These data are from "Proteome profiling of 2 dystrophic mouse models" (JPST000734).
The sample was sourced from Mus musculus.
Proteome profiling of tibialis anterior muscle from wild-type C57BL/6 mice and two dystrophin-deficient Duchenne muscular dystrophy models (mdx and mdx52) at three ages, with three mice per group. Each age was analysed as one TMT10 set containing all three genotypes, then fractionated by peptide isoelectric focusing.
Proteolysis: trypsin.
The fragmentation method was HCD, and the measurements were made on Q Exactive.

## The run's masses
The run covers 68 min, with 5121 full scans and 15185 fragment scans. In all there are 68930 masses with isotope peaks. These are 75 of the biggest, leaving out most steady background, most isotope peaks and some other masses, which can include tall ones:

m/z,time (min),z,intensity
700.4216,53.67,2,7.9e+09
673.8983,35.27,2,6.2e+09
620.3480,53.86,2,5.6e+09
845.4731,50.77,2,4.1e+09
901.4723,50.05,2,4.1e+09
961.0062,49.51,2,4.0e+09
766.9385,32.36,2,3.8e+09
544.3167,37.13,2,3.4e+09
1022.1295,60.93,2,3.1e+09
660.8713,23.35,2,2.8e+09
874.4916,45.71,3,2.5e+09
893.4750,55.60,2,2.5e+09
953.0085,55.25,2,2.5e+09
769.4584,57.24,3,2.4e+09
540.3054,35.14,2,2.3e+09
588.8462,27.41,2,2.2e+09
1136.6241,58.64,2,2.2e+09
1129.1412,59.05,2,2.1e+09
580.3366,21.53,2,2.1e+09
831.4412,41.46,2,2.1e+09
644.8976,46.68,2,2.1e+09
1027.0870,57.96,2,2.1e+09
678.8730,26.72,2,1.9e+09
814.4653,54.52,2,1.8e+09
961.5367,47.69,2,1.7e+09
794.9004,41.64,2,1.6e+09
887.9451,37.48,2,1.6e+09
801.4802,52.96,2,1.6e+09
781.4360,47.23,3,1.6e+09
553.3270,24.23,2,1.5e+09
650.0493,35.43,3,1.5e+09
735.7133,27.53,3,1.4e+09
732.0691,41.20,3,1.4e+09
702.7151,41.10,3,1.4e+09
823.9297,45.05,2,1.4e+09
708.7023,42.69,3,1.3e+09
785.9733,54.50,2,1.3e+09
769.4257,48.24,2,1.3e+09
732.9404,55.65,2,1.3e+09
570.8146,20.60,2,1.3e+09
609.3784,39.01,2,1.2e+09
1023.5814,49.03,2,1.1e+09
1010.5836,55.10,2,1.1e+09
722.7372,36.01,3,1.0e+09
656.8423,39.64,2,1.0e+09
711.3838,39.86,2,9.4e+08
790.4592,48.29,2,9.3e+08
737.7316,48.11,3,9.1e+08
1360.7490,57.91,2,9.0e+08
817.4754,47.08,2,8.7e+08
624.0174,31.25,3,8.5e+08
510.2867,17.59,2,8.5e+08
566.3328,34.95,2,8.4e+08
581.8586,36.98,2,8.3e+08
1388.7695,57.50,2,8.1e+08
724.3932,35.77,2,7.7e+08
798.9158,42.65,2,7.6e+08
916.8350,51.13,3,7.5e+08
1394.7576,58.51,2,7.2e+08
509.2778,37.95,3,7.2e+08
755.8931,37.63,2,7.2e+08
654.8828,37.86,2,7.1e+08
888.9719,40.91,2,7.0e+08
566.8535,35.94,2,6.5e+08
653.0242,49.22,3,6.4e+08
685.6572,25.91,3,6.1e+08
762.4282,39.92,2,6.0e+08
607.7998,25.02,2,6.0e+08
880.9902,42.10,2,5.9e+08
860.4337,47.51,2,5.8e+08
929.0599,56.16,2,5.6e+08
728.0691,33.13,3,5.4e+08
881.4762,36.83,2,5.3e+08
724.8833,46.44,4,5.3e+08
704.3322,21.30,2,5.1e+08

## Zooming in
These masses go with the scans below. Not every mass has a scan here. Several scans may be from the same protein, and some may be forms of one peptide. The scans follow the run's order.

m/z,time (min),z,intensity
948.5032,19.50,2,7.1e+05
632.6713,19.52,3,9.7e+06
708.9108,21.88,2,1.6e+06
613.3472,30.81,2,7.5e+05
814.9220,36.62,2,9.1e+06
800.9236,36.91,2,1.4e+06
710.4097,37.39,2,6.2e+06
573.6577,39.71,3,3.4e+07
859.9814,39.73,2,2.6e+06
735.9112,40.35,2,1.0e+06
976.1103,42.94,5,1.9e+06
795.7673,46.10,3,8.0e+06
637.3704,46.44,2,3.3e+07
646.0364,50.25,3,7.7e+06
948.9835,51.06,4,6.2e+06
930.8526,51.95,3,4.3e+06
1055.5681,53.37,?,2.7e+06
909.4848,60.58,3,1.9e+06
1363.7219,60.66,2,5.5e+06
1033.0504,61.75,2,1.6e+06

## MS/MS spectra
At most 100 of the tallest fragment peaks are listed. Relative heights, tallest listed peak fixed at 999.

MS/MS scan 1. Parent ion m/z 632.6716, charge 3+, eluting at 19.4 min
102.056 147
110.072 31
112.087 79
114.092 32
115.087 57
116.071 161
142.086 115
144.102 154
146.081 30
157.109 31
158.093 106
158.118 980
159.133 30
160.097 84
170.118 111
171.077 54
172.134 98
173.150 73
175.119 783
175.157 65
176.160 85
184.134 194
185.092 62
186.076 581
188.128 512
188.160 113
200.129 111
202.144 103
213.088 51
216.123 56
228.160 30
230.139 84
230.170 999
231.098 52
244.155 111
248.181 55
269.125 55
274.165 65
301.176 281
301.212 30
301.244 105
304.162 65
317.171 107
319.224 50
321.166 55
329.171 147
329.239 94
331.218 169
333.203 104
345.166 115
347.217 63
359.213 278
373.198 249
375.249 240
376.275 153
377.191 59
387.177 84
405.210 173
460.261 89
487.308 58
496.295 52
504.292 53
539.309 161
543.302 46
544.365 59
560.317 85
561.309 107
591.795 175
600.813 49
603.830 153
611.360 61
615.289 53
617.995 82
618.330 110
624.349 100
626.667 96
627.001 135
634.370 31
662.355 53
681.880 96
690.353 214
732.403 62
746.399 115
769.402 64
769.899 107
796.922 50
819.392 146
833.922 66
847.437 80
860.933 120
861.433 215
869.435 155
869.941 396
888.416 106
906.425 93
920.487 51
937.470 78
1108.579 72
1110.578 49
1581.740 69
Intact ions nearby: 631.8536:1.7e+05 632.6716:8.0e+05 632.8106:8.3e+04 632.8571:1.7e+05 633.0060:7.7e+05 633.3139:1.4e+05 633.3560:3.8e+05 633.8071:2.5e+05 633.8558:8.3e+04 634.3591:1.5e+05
Interpreted peaks:
- 102.056: E immonium
- 112.087: R-NH3 immonium
- 157.109: y1-H2O+
- 158.093: y1-NH3+
- 175.119: y1+
- 230.170: tag ion
- 304.162: y2+
- 331.218: a1+
- 359.213: b1+
- 405.210: y3+
- 460.261: b2+
- 539.309: y7++
- 543.302: b3-H2O+
- 544.365: int. SVK[+229.1629]
- 561.309: b3+
- 603.830: y8++
- 626.667: precursor-H2O+++
- 627.001: precursor-NH3+++
- 662.355: a4+
- 681.880: b8++
- 690.353: b4+
- 746.399: b9++
- 769.402: y11++
- 769.899: y11++ isotope
- 796.922: b10++
- 819.392: b5+
- 888.416: b6-H2O+
- 906.425: b6+
Top candidate: [+229.1629]-ETTEESVK[+229.1629]ETER - confident, 99%
Source protein: Guanine deaminase (Gda, Q9R111)

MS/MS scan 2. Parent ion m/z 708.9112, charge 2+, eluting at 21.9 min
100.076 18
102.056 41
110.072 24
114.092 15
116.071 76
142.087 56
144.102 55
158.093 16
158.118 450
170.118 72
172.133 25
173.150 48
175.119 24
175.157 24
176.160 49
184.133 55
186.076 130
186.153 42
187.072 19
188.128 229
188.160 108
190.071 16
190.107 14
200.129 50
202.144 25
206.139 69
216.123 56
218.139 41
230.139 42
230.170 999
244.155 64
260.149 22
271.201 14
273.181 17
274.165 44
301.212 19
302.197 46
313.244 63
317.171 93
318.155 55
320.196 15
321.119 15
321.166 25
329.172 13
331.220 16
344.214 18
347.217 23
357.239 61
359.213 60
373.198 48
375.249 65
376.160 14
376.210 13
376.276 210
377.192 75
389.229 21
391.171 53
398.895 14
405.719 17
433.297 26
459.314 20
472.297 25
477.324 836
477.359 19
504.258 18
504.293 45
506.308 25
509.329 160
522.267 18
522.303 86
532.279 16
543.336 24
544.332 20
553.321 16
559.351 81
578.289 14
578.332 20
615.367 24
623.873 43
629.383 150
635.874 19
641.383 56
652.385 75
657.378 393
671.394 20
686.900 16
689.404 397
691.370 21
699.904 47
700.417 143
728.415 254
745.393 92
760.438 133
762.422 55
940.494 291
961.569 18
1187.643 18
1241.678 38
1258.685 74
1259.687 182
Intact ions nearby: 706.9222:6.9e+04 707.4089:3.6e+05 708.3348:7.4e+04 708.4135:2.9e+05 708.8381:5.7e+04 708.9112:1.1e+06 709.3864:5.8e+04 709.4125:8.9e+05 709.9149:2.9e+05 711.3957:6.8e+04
Interpreted peaks:
- 102.056: E immonium
- 230.170: tag ion
- 376.276: y1+
- 459.314: y2-H2O+
- 477.324: y2+
- 544.332: int. GEK[+229.1629]
- 559.351: y6++
- 615.367: y7-NH3++
- 623.873: y7++
- 629.383: a4+
- 641.383: int. K[+229.1629]APD
- 652.385: y8++
- 657.378: b4+
- 671.394: y4-H2O+
- 689.404: y4+
- 699.904: precursor-H2O++
- 700.417: a5+
- 728.415: b5+
- 760.438: y5+
- 940.494: b7+
Top candidate: [+42.0106]-AGEK[+229.1629]APDTK[+229.1629] - confident, 99%
Source protein: Large ribosomal subunit protein eL6 (Rpl6, P47911)

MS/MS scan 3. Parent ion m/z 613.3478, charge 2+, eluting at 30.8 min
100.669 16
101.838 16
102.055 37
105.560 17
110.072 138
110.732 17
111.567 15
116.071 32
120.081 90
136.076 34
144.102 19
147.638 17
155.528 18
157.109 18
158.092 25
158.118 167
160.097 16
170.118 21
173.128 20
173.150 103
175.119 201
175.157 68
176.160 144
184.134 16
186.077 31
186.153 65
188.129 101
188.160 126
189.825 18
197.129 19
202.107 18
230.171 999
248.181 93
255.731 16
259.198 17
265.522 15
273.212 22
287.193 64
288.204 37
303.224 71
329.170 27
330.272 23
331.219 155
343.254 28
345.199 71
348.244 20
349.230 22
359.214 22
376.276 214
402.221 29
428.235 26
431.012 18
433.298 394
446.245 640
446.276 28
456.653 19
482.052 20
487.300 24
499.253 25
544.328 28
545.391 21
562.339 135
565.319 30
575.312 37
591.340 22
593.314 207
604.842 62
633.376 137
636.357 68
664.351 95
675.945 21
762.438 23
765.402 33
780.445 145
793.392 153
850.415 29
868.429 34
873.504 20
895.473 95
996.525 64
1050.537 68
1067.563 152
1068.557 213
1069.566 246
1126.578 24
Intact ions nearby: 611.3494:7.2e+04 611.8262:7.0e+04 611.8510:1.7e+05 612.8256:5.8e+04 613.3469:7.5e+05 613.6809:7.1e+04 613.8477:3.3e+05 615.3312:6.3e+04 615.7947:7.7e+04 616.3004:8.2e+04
Interpreted peaks:
- 102.055: E immonium
- 120.081: F immonium
- 230.171: tag ion
- 303.224: a1+
- 331.219: b1+
- 376.276: y1+
- 428.235: b2-H2O+
- 433.298: y2+
- 446.245: b2+
- 544.328: y3-H2O+
- 562.339: y3+
- 565.319: a3+
- 593.314: b3+
- 633.376: y4+
- 636.357: a4+
- 664.351: b4+
- 762.438: y5-H2O+
- 765.402: a5+
- 780.445: y5+
- 793.392: b5+
- 850.415: b6+
- 895.473: y6+
Top candidate: [+229.1629]-TDFAEGK[+229.1629] - confident, 99%
Source protein: DnaJ heat shock protein family (Hsp40) member C13 (Dnajc13, D4AFX7)

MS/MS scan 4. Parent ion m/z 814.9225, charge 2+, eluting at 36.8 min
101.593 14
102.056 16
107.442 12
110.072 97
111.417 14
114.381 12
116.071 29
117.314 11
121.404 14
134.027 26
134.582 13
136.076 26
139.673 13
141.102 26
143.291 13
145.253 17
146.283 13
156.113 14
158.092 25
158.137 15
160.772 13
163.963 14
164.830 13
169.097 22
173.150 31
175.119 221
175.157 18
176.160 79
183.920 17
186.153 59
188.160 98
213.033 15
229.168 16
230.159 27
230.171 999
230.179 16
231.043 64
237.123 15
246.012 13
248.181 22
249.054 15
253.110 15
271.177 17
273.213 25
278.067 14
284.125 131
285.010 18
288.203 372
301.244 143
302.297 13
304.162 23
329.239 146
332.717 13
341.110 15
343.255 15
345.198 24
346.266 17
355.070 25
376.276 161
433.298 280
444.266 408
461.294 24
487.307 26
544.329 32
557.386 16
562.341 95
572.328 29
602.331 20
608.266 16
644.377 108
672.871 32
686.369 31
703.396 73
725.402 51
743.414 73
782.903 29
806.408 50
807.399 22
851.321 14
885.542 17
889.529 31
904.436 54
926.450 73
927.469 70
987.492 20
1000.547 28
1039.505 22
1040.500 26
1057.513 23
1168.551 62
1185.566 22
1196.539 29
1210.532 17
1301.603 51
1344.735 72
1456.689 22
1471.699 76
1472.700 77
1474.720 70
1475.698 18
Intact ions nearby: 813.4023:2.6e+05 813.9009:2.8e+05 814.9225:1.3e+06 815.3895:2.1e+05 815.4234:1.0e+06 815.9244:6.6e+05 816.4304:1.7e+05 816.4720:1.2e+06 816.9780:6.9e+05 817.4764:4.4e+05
Interpreted peaks:
- 102.056: E immonium
- 136.076: Y immonium
- 230.171: tag ion
- 301.244: a1+
- 329.239: b1+
- 376.276: y1+
- 433.298: y2+
- 444.266: b2+
- 544.329: a3+
- 562.341: y3+
- 572.328: b3+
- 686.369: b4+
- 725.402: y4+
- 806.408: precursor-NH3++
- 904.436: b5+
- 926.450: y5-NH3+
- 1039.505: y6-H2O+
- 1040.500: y6-NH3+
- 1057.513: y6+
- 1168.551: y7-NH3+
- 1185.566: y7+
- 1196.539: b7+
Top candidate: [+229.1629]-VDQNW[+31.9898]YEGK[+229.1629] - fairly confident, 90%
Source protein: Isoform 2 of Sorbin and SH3 domain-containing protein 2 (Sorbs2, Q3UTJ2-2) (or a close relative)

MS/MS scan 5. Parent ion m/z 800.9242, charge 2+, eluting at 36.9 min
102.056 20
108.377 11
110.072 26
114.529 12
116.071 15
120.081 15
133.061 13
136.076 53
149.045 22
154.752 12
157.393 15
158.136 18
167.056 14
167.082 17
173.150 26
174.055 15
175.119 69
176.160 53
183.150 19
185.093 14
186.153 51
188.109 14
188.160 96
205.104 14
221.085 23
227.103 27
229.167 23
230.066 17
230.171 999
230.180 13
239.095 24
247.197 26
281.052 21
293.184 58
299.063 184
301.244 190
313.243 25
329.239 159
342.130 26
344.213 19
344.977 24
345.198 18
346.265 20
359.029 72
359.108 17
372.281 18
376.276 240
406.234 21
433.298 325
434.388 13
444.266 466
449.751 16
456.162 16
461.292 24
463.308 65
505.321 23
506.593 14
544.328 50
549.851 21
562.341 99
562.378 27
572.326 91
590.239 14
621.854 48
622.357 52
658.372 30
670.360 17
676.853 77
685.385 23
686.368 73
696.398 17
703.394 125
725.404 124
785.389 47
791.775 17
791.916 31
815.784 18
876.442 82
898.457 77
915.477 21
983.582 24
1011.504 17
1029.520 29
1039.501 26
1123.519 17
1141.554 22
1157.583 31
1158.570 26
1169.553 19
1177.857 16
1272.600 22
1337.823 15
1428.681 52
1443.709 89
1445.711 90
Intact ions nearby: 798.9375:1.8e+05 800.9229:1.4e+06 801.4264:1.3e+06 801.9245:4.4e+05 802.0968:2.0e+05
Compared with scan 4, the neutral mass is about 28.00 Da lighter. Shared peaks include that scan's b1+, b2+, b3+, b4+, y1+, y2+, y3+ and y4+. Moved by the same mass: that scan's b5+ to 876.442, y6+ to 1029.520, y7+ to 1157.583.
Interpreted peaks:
- 102.056: E immonium
- 136.076: Y immonium
- 230.171: tag ion
- 301.244: a1+
- 329.239: b1+
- 376.276: y1+
- 433.298: y2+
- 444.266: b2+
- 544.328: a3+
- 562.341: y3+
- 572.326: b3+
- 658.372: a4+
- 686.368: b4+
- 725.404: y4+
- 791.916: precursor-H2O++
- 876.442: b5+
- 898.457: y5-NH3+
- 915.477: y5+
- 1011.504: y6-H2O+
- 1029.520: y6+
- 1039.501: b6+
- 1157.583: y7+
- 1272.600: y8+
Top candidate: [+229.1629]-VDQNW[+3.9949]YEGK[+229.1629] - fairly confident, 90%
Source protein: Isoform 2 of Sorbin and SH3 domain-containing protein 2 (Sorbs2, Q3UTJ2-2) (or a close relative)

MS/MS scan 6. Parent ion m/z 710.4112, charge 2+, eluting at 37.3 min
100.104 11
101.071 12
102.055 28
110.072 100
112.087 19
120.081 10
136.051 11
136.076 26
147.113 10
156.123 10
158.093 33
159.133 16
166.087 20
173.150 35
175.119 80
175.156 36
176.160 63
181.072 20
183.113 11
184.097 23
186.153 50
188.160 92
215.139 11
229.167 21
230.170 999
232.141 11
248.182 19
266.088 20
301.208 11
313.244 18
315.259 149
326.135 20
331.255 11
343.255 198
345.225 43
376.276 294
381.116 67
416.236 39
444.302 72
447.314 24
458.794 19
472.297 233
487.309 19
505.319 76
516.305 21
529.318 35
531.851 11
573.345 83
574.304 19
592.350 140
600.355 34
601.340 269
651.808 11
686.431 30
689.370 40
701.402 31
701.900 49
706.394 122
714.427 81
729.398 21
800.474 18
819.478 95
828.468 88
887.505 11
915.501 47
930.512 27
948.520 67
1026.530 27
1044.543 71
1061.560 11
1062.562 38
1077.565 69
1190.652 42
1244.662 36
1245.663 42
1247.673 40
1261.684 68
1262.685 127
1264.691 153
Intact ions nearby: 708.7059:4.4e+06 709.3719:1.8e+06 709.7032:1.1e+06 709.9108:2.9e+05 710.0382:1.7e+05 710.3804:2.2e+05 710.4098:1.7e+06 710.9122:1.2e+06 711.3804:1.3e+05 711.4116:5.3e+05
Interpreted peaks:
- 102.055: E immonium
- 230.170: tag ion
- 315.259: a1+
- 343.255: b1+
- 376.276: y1+
- 444.302: a2+
- 472.297: b2+
- 487.309: y2-H2O+
- 505.319: y2+
- 573.345: a3+
- 592.350: y3+
- 601.340: b3+
- 686.431: a4+
- 689.370: y4-NH3+
- 701.402: precursor-H2O++
- 701.900: precursor-NH3++
- 706.394: y4+
- 714.427: b4+
- 800.474: a5+
- 819.478: y5+
- 828.468: b5+
- 887.505: a6+
- 915.501: b6+
- 930.512: y6-H2O+
- 948.520: y6+
- 1026.530: b7-H2O+
- 1044.543: b7+
- 1077.565: y7+
Top candidate: [+229.1629]-LEELNSEK[+229.1629] - confident, 99%
Source protein: Glycogen debranching enzyme (Agl, F8VPN4)

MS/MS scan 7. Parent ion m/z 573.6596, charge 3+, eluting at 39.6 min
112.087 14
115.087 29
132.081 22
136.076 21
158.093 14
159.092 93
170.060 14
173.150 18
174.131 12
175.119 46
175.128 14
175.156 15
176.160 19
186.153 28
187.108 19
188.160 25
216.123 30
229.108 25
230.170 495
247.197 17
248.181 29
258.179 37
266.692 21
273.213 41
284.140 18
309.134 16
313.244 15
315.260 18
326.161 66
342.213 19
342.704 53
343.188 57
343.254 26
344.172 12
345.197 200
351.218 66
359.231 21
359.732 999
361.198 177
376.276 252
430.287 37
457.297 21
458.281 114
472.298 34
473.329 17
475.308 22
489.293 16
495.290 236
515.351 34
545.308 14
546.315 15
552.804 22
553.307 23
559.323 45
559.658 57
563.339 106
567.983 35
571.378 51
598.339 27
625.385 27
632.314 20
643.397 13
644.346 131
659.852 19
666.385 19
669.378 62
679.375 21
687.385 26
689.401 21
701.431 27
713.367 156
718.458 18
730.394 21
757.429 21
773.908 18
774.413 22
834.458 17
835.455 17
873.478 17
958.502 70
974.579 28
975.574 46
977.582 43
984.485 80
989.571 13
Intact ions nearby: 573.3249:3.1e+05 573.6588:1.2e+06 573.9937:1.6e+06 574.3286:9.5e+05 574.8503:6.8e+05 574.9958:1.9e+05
Interpreted peaks:
- 112.087: R-NH3 immonium
- 159.092: W immonium
- 230.170: tag ion
- 258.179: y2-NH3++
- 266.692: y2++
- 343.188: int. WR
- 345.197: b1+
- 351.218: y3-NH3++
- 359.732: y3++
- 376.276: y1+
- 430.287: a2+
- 458.281: b2+
- 495.290: y6++
- 515.351: y2-NH3+
- 552.804: y7++
- 553.307: y7++ isotope
- 701.431: y3-NH3+
- 718.458: y3+
- 873.478: y5-NH3+
- 989.571: y6+
Top candidate: [+229.1629]-DLRDVGDWRK[+229.1629] at M+1 - fairly confident, 90%
Source protein: Troponin I, fast skeletal muscle (Tnni2, P13412)

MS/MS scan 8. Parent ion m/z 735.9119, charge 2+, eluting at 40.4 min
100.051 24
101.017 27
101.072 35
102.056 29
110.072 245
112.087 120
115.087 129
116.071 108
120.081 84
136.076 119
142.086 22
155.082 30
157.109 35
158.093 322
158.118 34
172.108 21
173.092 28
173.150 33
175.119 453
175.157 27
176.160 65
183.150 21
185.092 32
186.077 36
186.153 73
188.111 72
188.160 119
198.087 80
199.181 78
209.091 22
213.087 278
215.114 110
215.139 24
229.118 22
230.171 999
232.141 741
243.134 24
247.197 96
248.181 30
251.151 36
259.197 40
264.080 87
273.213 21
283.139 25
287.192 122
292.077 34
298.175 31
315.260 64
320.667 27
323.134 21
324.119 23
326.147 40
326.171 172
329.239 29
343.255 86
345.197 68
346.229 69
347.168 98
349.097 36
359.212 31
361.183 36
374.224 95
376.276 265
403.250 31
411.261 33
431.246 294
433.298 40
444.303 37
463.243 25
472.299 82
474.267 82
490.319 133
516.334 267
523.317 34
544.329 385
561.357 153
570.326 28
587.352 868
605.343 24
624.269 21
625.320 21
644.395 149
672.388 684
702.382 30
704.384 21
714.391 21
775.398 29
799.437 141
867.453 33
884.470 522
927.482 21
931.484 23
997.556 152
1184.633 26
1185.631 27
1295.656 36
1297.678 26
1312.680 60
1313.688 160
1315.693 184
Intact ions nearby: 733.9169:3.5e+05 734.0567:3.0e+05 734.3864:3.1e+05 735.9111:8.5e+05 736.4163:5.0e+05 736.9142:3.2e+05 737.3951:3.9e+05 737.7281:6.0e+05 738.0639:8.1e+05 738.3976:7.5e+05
Interpreted peaks:
- 101.072: Q immonium
- 102.056: E immonium
- 112.087: R-NH3 immonium
- 157.109: y1-H2O+
- 158.093: y1-NH3+
- 175.119: y1+
- 185.092: int. PD-CO
- 213.087: int. PD
- 215.114: y2-NH3+
- 215.139: int. IE-CO
- 229.118: int. DL
- 230.171: tag ion
- 232.141: y2+
- 243.134: int. IE
- 259.197: a1+
- 287.192: b1+
- 326.171: int. PDL
- 346.229: a2+
- 361.183: y3+
- 374.224: b2+
- 403.250: a3+
- 431.246: b3+
- 474.267: y4+
- 516.334: a4+
- 544.329: b4+
- 570.326: y5-NH3+
- 587.352: y5+
- 625.320: int. PDLIEG
- 644.395: a5+
- 672.388: b5+
- 702.382: y6+
- 799.437: y7+
- 884.470: b7+
- 927.482: y8+
- 997.556: b8+
- 1184.633: y11+
- 1185.631: y11+ isotope
Top candidate: [+229.1629]-GSGLQPDLIEGR - confident, 99%
Source protein: Ankyrin-1 (Ank1, Q02357)

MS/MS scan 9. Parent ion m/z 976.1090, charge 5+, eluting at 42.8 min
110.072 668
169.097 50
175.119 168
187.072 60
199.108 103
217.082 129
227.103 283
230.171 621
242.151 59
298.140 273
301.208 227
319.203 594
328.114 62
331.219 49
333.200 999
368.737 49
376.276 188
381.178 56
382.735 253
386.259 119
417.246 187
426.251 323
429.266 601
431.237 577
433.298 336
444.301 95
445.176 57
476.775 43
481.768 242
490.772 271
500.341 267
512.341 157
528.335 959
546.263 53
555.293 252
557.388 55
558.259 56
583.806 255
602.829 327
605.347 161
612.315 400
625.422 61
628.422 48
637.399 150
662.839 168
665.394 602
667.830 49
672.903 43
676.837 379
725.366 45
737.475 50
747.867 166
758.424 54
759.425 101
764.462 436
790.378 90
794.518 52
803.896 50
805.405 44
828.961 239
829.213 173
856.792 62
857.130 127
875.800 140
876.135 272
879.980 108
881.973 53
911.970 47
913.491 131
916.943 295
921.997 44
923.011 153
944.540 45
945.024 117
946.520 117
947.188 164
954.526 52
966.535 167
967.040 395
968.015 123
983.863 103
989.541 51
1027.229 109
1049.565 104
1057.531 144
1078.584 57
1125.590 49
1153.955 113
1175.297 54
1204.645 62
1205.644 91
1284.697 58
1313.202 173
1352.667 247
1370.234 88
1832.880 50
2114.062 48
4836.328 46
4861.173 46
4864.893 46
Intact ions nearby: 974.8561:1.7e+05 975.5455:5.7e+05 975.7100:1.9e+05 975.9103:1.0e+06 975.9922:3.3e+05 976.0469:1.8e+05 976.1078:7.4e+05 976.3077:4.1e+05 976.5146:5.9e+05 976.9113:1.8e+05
Interpreted peaks:
- 110.072: H immonium
- 169.097: int. PA
- 175.119: y1+
- 187.072: int. EG
- 199.108: int. EP-CO
- 217.082: int. SE
- 227.103: int. EP
- 230.171: tag ion
- 242.151: int. LQ
- 298.140: int. PEA
- 301.208: b1+
- 333.200: b4++
- 382.735: b5++
- 417.246: b6-H2O++
- 426.251: b6++
- 429.266: b2+
- 431.237: y4+
- 445.176: int. PEAM[+15.9949]
- 481.768: b7-H2O++
- 490.772: b7++
- 500.341: a3+
- 512.341: int. GPK[+229.1629]
- 528.335: b3+
- 546.263: y5+
- 555.293: b8++
- 558.259: int. PEAM[+15.9949]L
- 583.806: b9++
- 602.829: y9++
- 612.315: b10++
- 625.422: int. LGPK[+229.1629]
- 637.399: a4+
- 665.394: b4+
- 667.830: b11-H2O++
- 676.837: b11++
- 725.366: b12++
- 764.462: b5+
- 803.896: y13++
- 856.792: y20+++
- 857.130: y20+++ isotope
- 875.800: y21+++
- 876.135: y21+++ isotope
- 913.491: y22+++
- 916.943: y15++
- 946.520: y23+++
- 1057.531: y18++
- 1204.645: y9+
- 1205.644: y9+ isotope
- 1284.697: y20++
- 1313.202: y21++
- 1352.667: b11+
- 1832.880: y15+
- 2114.062: y18+
Top candidate: [+229.1629]-AQVHVSEEGGEPEAM[+15.9949]LQVLGPK[+229.1629]PALPEGTEDTAK[+229.1629]EDAANR at M+2 - fairly confident, 90%; else [+229.1629]-AQVHVSEEGGEPEAM[+15.9949]LQ[+0.9840]VLGPK[+229.1629]PALPEGTEDTAK[+229.1629]EDAANR at M+1 - doubtful, 5%
Either deamidation, or the instrument picked a heavier isotope.
Source protein: Gelsolin (Gsn, P13020)

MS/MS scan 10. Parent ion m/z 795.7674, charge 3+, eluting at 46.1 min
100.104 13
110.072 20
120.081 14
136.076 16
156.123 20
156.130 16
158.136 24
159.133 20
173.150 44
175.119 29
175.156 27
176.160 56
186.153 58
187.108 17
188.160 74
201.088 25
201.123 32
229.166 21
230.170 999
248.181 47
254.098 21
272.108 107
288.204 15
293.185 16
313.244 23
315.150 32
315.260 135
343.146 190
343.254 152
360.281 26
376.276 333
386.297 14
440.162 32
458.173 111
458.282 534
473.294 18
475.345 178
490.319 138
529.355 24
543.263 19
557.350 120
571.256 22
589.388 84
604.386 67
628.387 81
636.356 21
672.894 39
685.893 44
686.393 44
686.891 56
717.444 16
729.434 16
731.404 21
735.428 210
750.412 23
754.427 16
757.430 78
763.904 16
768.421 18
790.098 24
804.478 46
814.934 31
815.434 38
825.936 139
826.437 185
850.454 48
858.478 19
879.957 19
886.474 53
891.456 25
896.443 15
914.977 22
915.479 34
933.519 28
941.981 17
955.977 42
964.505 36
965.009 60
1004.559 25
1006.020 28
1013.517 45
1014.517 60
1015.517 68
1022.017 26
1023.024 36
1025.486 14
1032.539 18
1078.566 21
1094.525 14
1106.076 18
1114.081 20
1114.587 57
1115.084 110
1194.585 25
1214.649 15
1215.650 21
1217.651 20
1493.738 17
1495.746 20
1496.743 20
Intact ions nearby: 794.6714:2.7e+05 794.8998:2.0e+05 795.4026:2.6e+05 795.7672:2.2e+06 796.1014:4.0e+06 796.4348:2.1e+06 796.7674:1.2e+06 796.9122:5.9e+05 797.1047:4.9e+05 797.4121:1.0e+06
Interpreted peaks:
- 136.076: Y immonium
- 201.088: int. AE
- 230.170: tag ion
- 315.260: a1+
- 343.254: b1+
- 376.276: y1+
- 458.282: b2+
- 475.345: y2+
- 529.355: a3+
- 557.350: b3+
- 604.386: y3+
- 628.387: b4+
- 636.356: int. K[+229.1629]YD
- 685.893: y7++
- 686.393: y7++ isotope
- 686.891: b8++
- 729.434: a5+
- 735.428: y4+
- 750.412: y8++
- 757.430: b5+
- 768.421: b9++
- 790.098: precursor-NH3+++
- 814.934: y9++
- 815.434: y9++ isotope
- 825.936: b10++
- 826.437: b10++ isotope
- 850.454: y5+
- 858.478: a6+
- 886.474: b6+
- 891.456: b11++
- 914.977: y11++
- 915.479: y11++ isotope
- 955.977: b12++
- 964.505: y12++
- 965.009: y12++ isotope
- 1013.517: y6+
- 1015.517: b7+
- 1022.017: y13++
Top candidate: [+229.1629]-IDVAEEEK[+229.1629]YDMEVK[+229.1629] - confident, 99%
Source protein: Troponin I, fast skeletal muscle (Tnni2, P13412)

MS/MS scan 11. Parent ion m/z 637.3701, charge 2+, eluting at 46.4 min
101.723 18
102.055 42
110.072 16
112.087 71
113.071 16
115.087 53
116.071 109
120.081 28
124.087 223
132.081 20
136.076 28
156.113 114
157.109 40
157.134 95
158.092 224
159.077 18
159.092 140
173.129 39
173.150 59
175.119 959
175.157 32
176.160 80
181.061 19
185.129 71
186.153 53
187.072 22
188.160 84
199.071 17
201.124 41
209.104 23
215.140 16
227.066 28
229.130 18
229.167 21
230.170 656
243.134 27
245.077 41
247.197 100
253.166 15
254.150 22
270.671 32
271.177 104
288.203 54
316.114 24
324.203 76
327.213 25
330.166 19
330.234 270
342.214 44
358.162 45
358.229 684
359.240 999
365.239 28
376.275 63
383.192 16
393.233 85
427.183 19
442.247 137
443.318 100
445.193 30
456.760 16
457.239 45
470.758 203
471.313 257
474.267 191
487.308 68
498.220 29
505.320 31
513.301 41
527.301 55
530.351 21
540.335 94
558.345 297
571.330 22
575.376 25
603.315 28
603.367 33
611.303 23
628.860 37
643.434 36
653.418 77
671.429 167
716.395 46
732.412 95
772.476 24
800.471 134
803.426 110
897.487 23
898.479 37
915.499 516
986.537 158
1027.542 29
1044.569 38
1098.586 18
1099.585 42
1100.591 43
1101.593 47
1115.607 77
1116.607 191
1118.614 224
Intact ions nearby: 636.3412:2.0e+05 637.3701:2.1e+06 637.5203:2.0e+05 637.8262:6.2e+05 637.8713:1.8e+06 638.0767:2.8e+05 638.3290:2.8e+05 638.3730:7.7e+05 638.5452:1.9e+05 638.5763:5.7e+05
Interpreted peaks:
- 102.055: E immonium
- 112.087: R-NH3 immonium
- 157.109: y1-H2O+
- 157.134: int. AL-CO
- 158.092: y1-NH3+
- 159.077: int. DA-CO
- 173.129: int. IS-CO
- 175.119: y1+
- 185.129: int. AL
- 187.072: int. DA
- 201.124: int. IS
- 215.140: int. LE-CO
- 227.066: int. ED-H2O
- 230.170: tag ion
- 243.134: int. LE
- 245.077: int. ED
- 271.177: y2-NH3+
- 288.203: y2+
- 316.114: int. EDA
- 330.166: int. SLE
- 330.234: a1+
- 342.214: y3-NH3+
- 358.162: int. LED
- 358.229: b1+
- 359.240: y3+
- 443.318: a2+
- 445.193: int. SLED
- 457.239: y4-NH3+
- 471.313: b2+
- 474.267: y4+
- 530.351: a3+
- 540.335: b3-H2O+
- 558.345: b3+
- 603.315: y5+
- 628.860: precursor-NH3++
- 643.434: a4+
- 653.418: b4-H2O+
- 671.429: b4+
- 716.395: y6+
- 772.476: a5+
- 800.471: b5+
- 803.426: y7+
- 897.487: b6-H2O+
- 898.479: b6-NH3+
- 915.499: b6+
- 986.537: b7+
Top candidate: [+229.1629]-QISLEDALR - confident, 99%
Source protein: Biliverdin reductase A (Blvra, Q9CY64)

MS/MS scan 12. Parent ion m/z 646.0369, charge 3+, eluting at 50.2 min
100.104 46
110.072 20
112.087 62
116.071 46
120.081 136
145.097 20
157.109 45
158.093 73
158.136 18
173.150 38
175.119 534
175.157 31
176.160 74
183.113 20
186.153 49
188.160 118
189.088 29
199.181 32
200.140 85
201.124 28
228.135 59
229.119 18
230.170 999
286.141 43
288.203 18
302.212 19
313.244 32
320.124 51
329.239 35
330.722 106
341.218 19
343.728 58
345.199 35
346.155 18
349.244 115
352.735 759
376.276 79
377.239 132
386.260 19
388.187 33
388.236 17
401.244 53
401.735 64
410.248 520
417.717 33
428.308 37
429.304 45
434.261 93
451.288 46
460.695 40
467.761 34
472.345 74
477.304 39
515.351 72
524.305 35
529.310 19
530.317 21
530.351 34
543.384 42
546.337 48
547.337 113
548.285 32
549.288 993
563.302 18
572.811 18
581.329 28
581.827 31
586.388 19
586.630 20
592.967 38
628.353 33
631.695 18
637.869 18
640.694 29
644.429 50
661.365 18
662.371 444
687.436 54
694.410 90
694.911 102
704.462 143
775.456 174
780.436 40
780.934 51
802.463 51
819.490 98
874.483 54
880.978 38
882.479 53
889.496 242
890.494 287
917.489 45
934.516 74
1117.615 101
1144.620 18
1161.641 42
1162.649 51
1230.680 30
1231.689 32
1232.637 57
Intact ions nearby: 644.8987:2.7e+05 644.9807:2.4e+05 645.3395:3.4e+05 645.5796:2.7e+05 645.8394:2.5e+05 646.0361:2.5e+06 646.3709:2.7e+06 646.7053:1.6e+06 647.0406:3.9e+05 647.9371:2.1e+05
Interpreted peaks:
- 112.087: R-NH3 immonium
- 120.081: F immonium
- 157.109: y1-H2O+
- 158.093: y1-NH3+
- 175.119: y1+
- 200.140: int. LN-CO
- 201.124: int. DL-CO
- 228.135: int. LN
- 229.119: int. DL
- 230.170: tag ion
- 286.141: int. GDL
- 302.212: y3++
- 341.218: int. LLN
- 343.728: y4-H2O++
- 349.244: a1+
- 352.735: y4++
- 377.239: b1+
- 401.244: y5-H2O++
- 401.735: y5-NH3++
- 410.248: y5++
- 429.304: int. AK[+229.1629]
- 434.261: b2+
- 467.761: y6++
- 515.351: y2-NH3+
- 524.305: y7++
- 530.351: int. TAK[+229.1629]
- 549.288: b3+
- 572.811: y8-NH3++
- 581.329: y8++
- 581.827: y8++ isotope
- 586.388: y3-NH3+
- 637.869: y9++
- 662.371: b4+
- 687.436: y4-NH3+
- 694.410: y10++
- 694.911: y10++ isotope
- 704.462: y4+
- 775.456: b5+
- 780.436: y12++
- 780.934: y12++ isotope
- 802.463: y5-NH3+
- 819.490: y5+
- 889.496: b6+
- 917.489: y6-NH3+
- 934.516: y6+
- 1117.615: b8+
- 1144.620: y8-NH3+
- 1161.641: y8+
- 1162.649: y8+ isotope
- 1232.637: b9+
Top candidate: [+229.1629]-FGDLLNIDDTAK[+229.1629]R - confident, 99%
Source protein: Sorbin and SH3 domain containing 1 (Sorbs1, A0A668KL65)

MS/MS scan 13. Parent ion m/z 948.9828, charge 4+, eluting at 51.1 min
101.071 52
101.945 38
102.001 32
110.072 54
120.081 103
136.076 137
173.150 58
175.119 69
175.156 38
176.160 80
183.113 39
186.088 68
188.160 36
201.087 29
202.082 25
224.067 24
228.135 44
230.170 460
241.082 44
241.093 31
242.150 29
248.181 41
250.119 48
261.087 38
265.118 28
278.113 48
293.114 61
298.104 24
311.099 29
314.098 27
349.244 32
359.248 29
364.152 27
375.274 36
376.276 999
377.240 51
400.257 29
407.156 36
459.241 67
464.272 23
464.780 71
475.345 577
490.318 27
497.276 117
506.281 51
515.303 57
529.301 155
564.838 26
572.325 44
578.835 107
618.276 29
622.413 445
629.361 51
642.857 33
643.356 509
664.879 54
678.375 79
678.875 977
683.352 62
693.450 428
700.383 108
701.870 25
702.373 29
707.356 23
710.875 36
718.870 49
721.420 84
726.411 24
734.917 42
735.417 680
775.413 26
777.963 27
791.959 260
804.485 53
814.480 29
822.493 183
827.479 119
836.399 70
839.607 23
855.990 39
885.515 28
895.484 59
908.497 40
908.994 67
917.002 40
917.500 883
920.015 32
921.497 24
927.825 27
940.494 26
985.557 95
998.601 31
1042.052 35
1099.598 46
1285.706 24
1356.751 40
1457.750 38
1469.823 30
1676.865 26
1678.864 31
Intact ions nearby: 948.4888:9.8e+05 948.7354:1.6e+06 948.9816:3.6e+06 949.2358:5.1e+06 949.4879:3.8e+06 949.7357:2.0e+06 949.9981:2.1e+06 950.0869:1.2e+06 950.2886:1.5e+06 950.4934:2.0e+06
Interpreted peaks:
- 101.071: Q immonium
- 120.081: F immonium
- 136.076: Y immonium
- 230.170: tag ion
- 242.150: int. LAG
- 359.248: y1-NH3+
- 364.152: int. YEA
- 376.276: y1+
- 407.156: int. NYE
- 475.345: y2+
- 622.413: y3+
- 683.352: b7++
- 693.450: y4+
- 718.870: b8++
- 775.413: b9++
- 804.485: y5-H2O+
- 822.493: y5+
- 985.557: y6+
- 1099.598: y7+
Top candidate: [+229.1629]-M[+31.9898]K[+229.1629]EEEVEALLAGQEDSNGC[+57.0215]INYEAFVK[+229.1629] - tentative, 40%
Source protein: Myosin light chain 1/3, skeletal muscle isoform (Myl1, P05977), if the peptide is right

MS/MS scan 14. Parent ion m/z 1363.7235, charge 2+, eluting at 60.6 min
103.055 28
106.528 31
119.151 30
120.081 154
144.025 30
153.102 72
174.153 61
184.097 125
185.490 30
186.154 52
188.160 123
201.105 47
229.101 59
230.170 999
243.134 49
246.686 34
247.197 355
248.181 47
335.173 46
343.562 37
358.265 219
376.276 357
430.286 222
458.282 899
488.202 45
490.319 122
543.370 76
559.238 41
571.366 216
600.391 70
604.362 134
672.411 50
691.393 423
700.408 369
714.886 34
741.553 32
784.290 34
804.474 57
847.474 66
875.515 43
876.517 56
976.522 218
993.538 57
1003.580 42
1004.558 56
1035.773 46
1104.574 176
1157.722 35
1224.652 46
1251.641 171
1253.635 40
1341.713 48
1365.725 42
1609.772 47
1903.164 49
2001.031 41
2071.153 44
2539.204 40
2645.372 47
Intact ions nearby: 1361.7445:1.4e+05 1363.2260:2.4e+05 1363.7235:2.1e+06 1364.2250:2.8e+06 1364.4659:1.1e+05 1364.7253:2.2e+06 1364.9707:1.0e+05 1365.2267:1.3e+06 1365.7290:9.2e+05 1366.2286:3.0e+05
Interpreted peaks:
- 120.081: F immonium
- 201.105: int. PM-CO
- 229.101: int. PM
- 230.170: tag ion
- 243.134: int. IE
- 358.265: y1-H2O+
- 376.276: y1+
- 430.286: a1+
- 458.282: b1+
- 488.202: int. PMMQ
- 490.319: y2+
- 543.370: a2+
- 559.238: int. PMMQA
- 571.366: b2+
- 604.362: y3+
- 672.411: a3+
- 691.393: y4+
- 700.408: b3+
- 804.474: y5+
- 847.474: b4+
- 875.515: y6+
- 976.522: b5+
- 1003.580: y7+
- 1104.574: b6+
- 1251.641: b7+
Top candidate: [+229.1629]-K[+100.0160]IEFEQFLPMMQAISNNK[+229.1629] - fairly confident, 90%
Source protein: Myosin light chain 1/3, skeletal muscle isoform (Myl1, P05977)

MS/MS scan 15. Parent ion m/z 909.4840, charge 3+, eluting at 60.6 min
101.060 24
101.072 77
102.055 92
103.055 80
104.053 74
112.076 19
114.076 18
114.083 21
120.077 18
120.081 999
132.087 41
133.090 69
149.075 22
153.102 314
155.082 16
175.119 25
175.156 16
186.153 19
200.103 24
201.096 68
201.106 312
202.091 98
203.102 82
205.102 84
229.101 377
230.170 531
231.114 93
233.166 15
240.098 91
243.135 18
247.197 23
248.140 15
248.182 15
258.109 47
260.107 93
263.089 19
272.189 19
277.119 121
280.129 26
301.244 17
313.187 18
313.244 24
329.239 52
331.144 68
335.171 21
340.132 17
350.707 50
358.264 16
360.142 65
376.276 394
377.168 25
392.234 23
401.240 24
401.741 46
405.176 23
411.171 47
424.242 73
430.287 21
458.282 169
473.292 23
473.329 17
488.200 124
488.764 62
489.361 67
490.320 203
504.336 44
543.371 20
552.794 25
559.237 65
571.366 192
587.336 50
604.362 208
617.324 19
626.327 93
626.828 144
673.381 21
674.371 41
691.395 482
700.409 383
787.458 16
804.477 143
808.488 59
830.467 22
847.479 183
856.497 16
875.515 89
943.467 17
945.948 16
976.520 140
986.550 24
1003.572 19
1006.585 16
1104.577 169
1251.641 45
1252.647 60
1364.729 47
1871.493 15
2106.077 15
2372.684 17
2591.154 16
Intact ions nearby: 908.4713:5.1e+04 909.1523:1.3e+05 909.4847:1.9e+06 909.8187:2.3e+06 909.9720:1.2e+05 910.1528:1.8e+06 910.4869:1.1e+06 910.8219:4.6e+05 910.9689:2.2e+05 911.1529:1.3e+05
The same neutral mass as scan 14, at another charge and at about the same time. The peaks in common include scan 14's b7+, y1+, y2+, y3+, y4+, y5+, y6+ and y7+.
Interpreted peaks:
- 101.072: Q immonium
- 102.055: E immonium
- 104.053: M immonium
- 120.081: F immonium
- 200.103: int. QA
- 201.106: int. PM-CO
- 229.101: int. PM
- 230.170: tag ion
- 240.098: int. EQ-H2O
- 243.135: int. IE
- 258.109: int. EQ
- 260.107: int. MQ
- 263.089: int. MM
- 277.119: int. EF
- 313.187: int. QAI
- 331.144: int. MQA
- 350.707: b3++
- 358.264: y1-H2O+
- 360.142: int. PMM
- 376.276: y1+
- 405.176: int. FEQ
- 424.242: b4++
- 430.287: a1+
- 458.282: b1+
- 473.292: y2-NH3+
- 488.200: int. PMMQ
- 488.764: b5++
- 490.320: y2+
- 543.371: a2+
- 552.794: b6++
- 559.237: int. PMMQA
- 571.366: b2+
- 587.336: y3-NH3+
- 604.362: y3+
- 617.324: b7-H2O++
- 626.327: b7++
- 673.381: y4-H2O+
- 674.371: y4-NH3+
- 691.395: y4+
- 700.409: b3+
- 787.458: y5-NH3+
- 804.477: y5+
- 847.479: b4+
- 875.515: y6+
- 976.520: b5+
- 986.550: y7-NH3+
- 1003.572: y7+
- 1104.577: b6+
- 1251.641: b7+
- 1252.647: b7+ isotope
- 1364.729: b8+
Top candidate: [+229.1629]-K[+100.0160]IEFEQFLPMMQAISNNK[+229.1629] - fairly confident, 90%
Source protein: Myosin light chain 1/3, skeletal muscle isoform (Myl1, P05977)

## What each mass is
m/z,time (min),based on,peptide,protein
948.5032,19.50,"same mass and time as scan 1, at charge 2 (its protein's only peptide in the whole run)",[+229.1629]-ETTEESVK[+229.1629]ETER,Gda (rests on one peptide)
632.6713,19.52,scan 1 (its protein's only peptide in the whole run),[+229.1629]-ETTEESVK[+229.1629]ETER,Gda (rests on one peptide)
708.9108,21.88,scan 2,[+42.0106]-AGEK[+229.1629]APDTK[+229.1629],Rpl6
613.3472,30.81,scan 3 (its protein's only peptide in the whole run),[+229.1629]-TDFAEGK[+229.1629],Dnajc13 (rests on one peptide)
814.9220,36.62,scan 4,[+229.1629]-VDQNW[+31.9898]YEGK[+229.1629],Sorbs2 (or a close relative)
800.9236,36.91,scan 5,[+229.1629]-VDQNW[+3.9949]YEGK[+229.1629],Sorbs2 (or a close relative)
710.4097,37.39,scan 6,[+229.1629]-LEELNSEK[+229.1629],Agl
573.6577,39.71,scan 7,[+229.1629]-DLRDVGDWRK[+229.1629] at M+1,Tnni2
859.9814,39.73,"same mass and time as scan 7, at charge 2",[+229.1629]-DLRDVGDWRK[+229.1629] at M+1,Tnni2
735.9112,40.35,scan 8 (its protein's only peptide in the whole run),[+229.1629]-GSGLQPDLIEGR,Ank1 (rests on one peptide)
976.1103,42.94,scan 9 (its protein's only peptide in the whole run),[+229.1629]-AQVHVSEEGGEPEAM[+15.9949]LQVLGPK[+229.1629]PALPEGTEDTAK[+229.1629]EDAANR at M+2,Gsn (rests on one peptide)
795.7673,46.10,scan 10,[+229.1629]-IDVAEEEK[+229.1629]YDMEVK[+229.1629],Tnni2
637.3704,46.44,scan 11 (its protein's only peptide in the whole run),[+229.1629]-QISLEDALR,Blvra (rests on one peptide)
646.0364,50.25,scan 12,[+229.1629]-FGDLLNIDDTAK[+229.1629]R,Sorbs1
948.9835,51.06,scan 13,[+229.1629]-M[+31.9898]K[+229.1629]EEEVEALLAGQEDSNGC[+57.0215]INYEAFVK[+229.1629] (only a guess),"Myl1, if the peptide is right"
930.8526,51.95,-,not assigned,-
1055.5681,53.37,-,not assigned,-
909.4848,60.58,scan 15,[+229.1629]-K[+100.0160]IEFEQFLPMMQAISNNK[+229.1629],Myl1
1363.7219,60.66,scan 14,[+229.1629]-K[+100.0160]IEFEQFLPMMQAISNNK[+229.1629],Myl1
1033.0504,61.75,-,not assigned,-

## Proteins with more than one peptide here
- Scans 7 and 10: 2 peptides of Troponin I, fast skeletal muscle (Tnni2, P13412). These scans cover residues 72-85 and 154-163 of its 182 residues.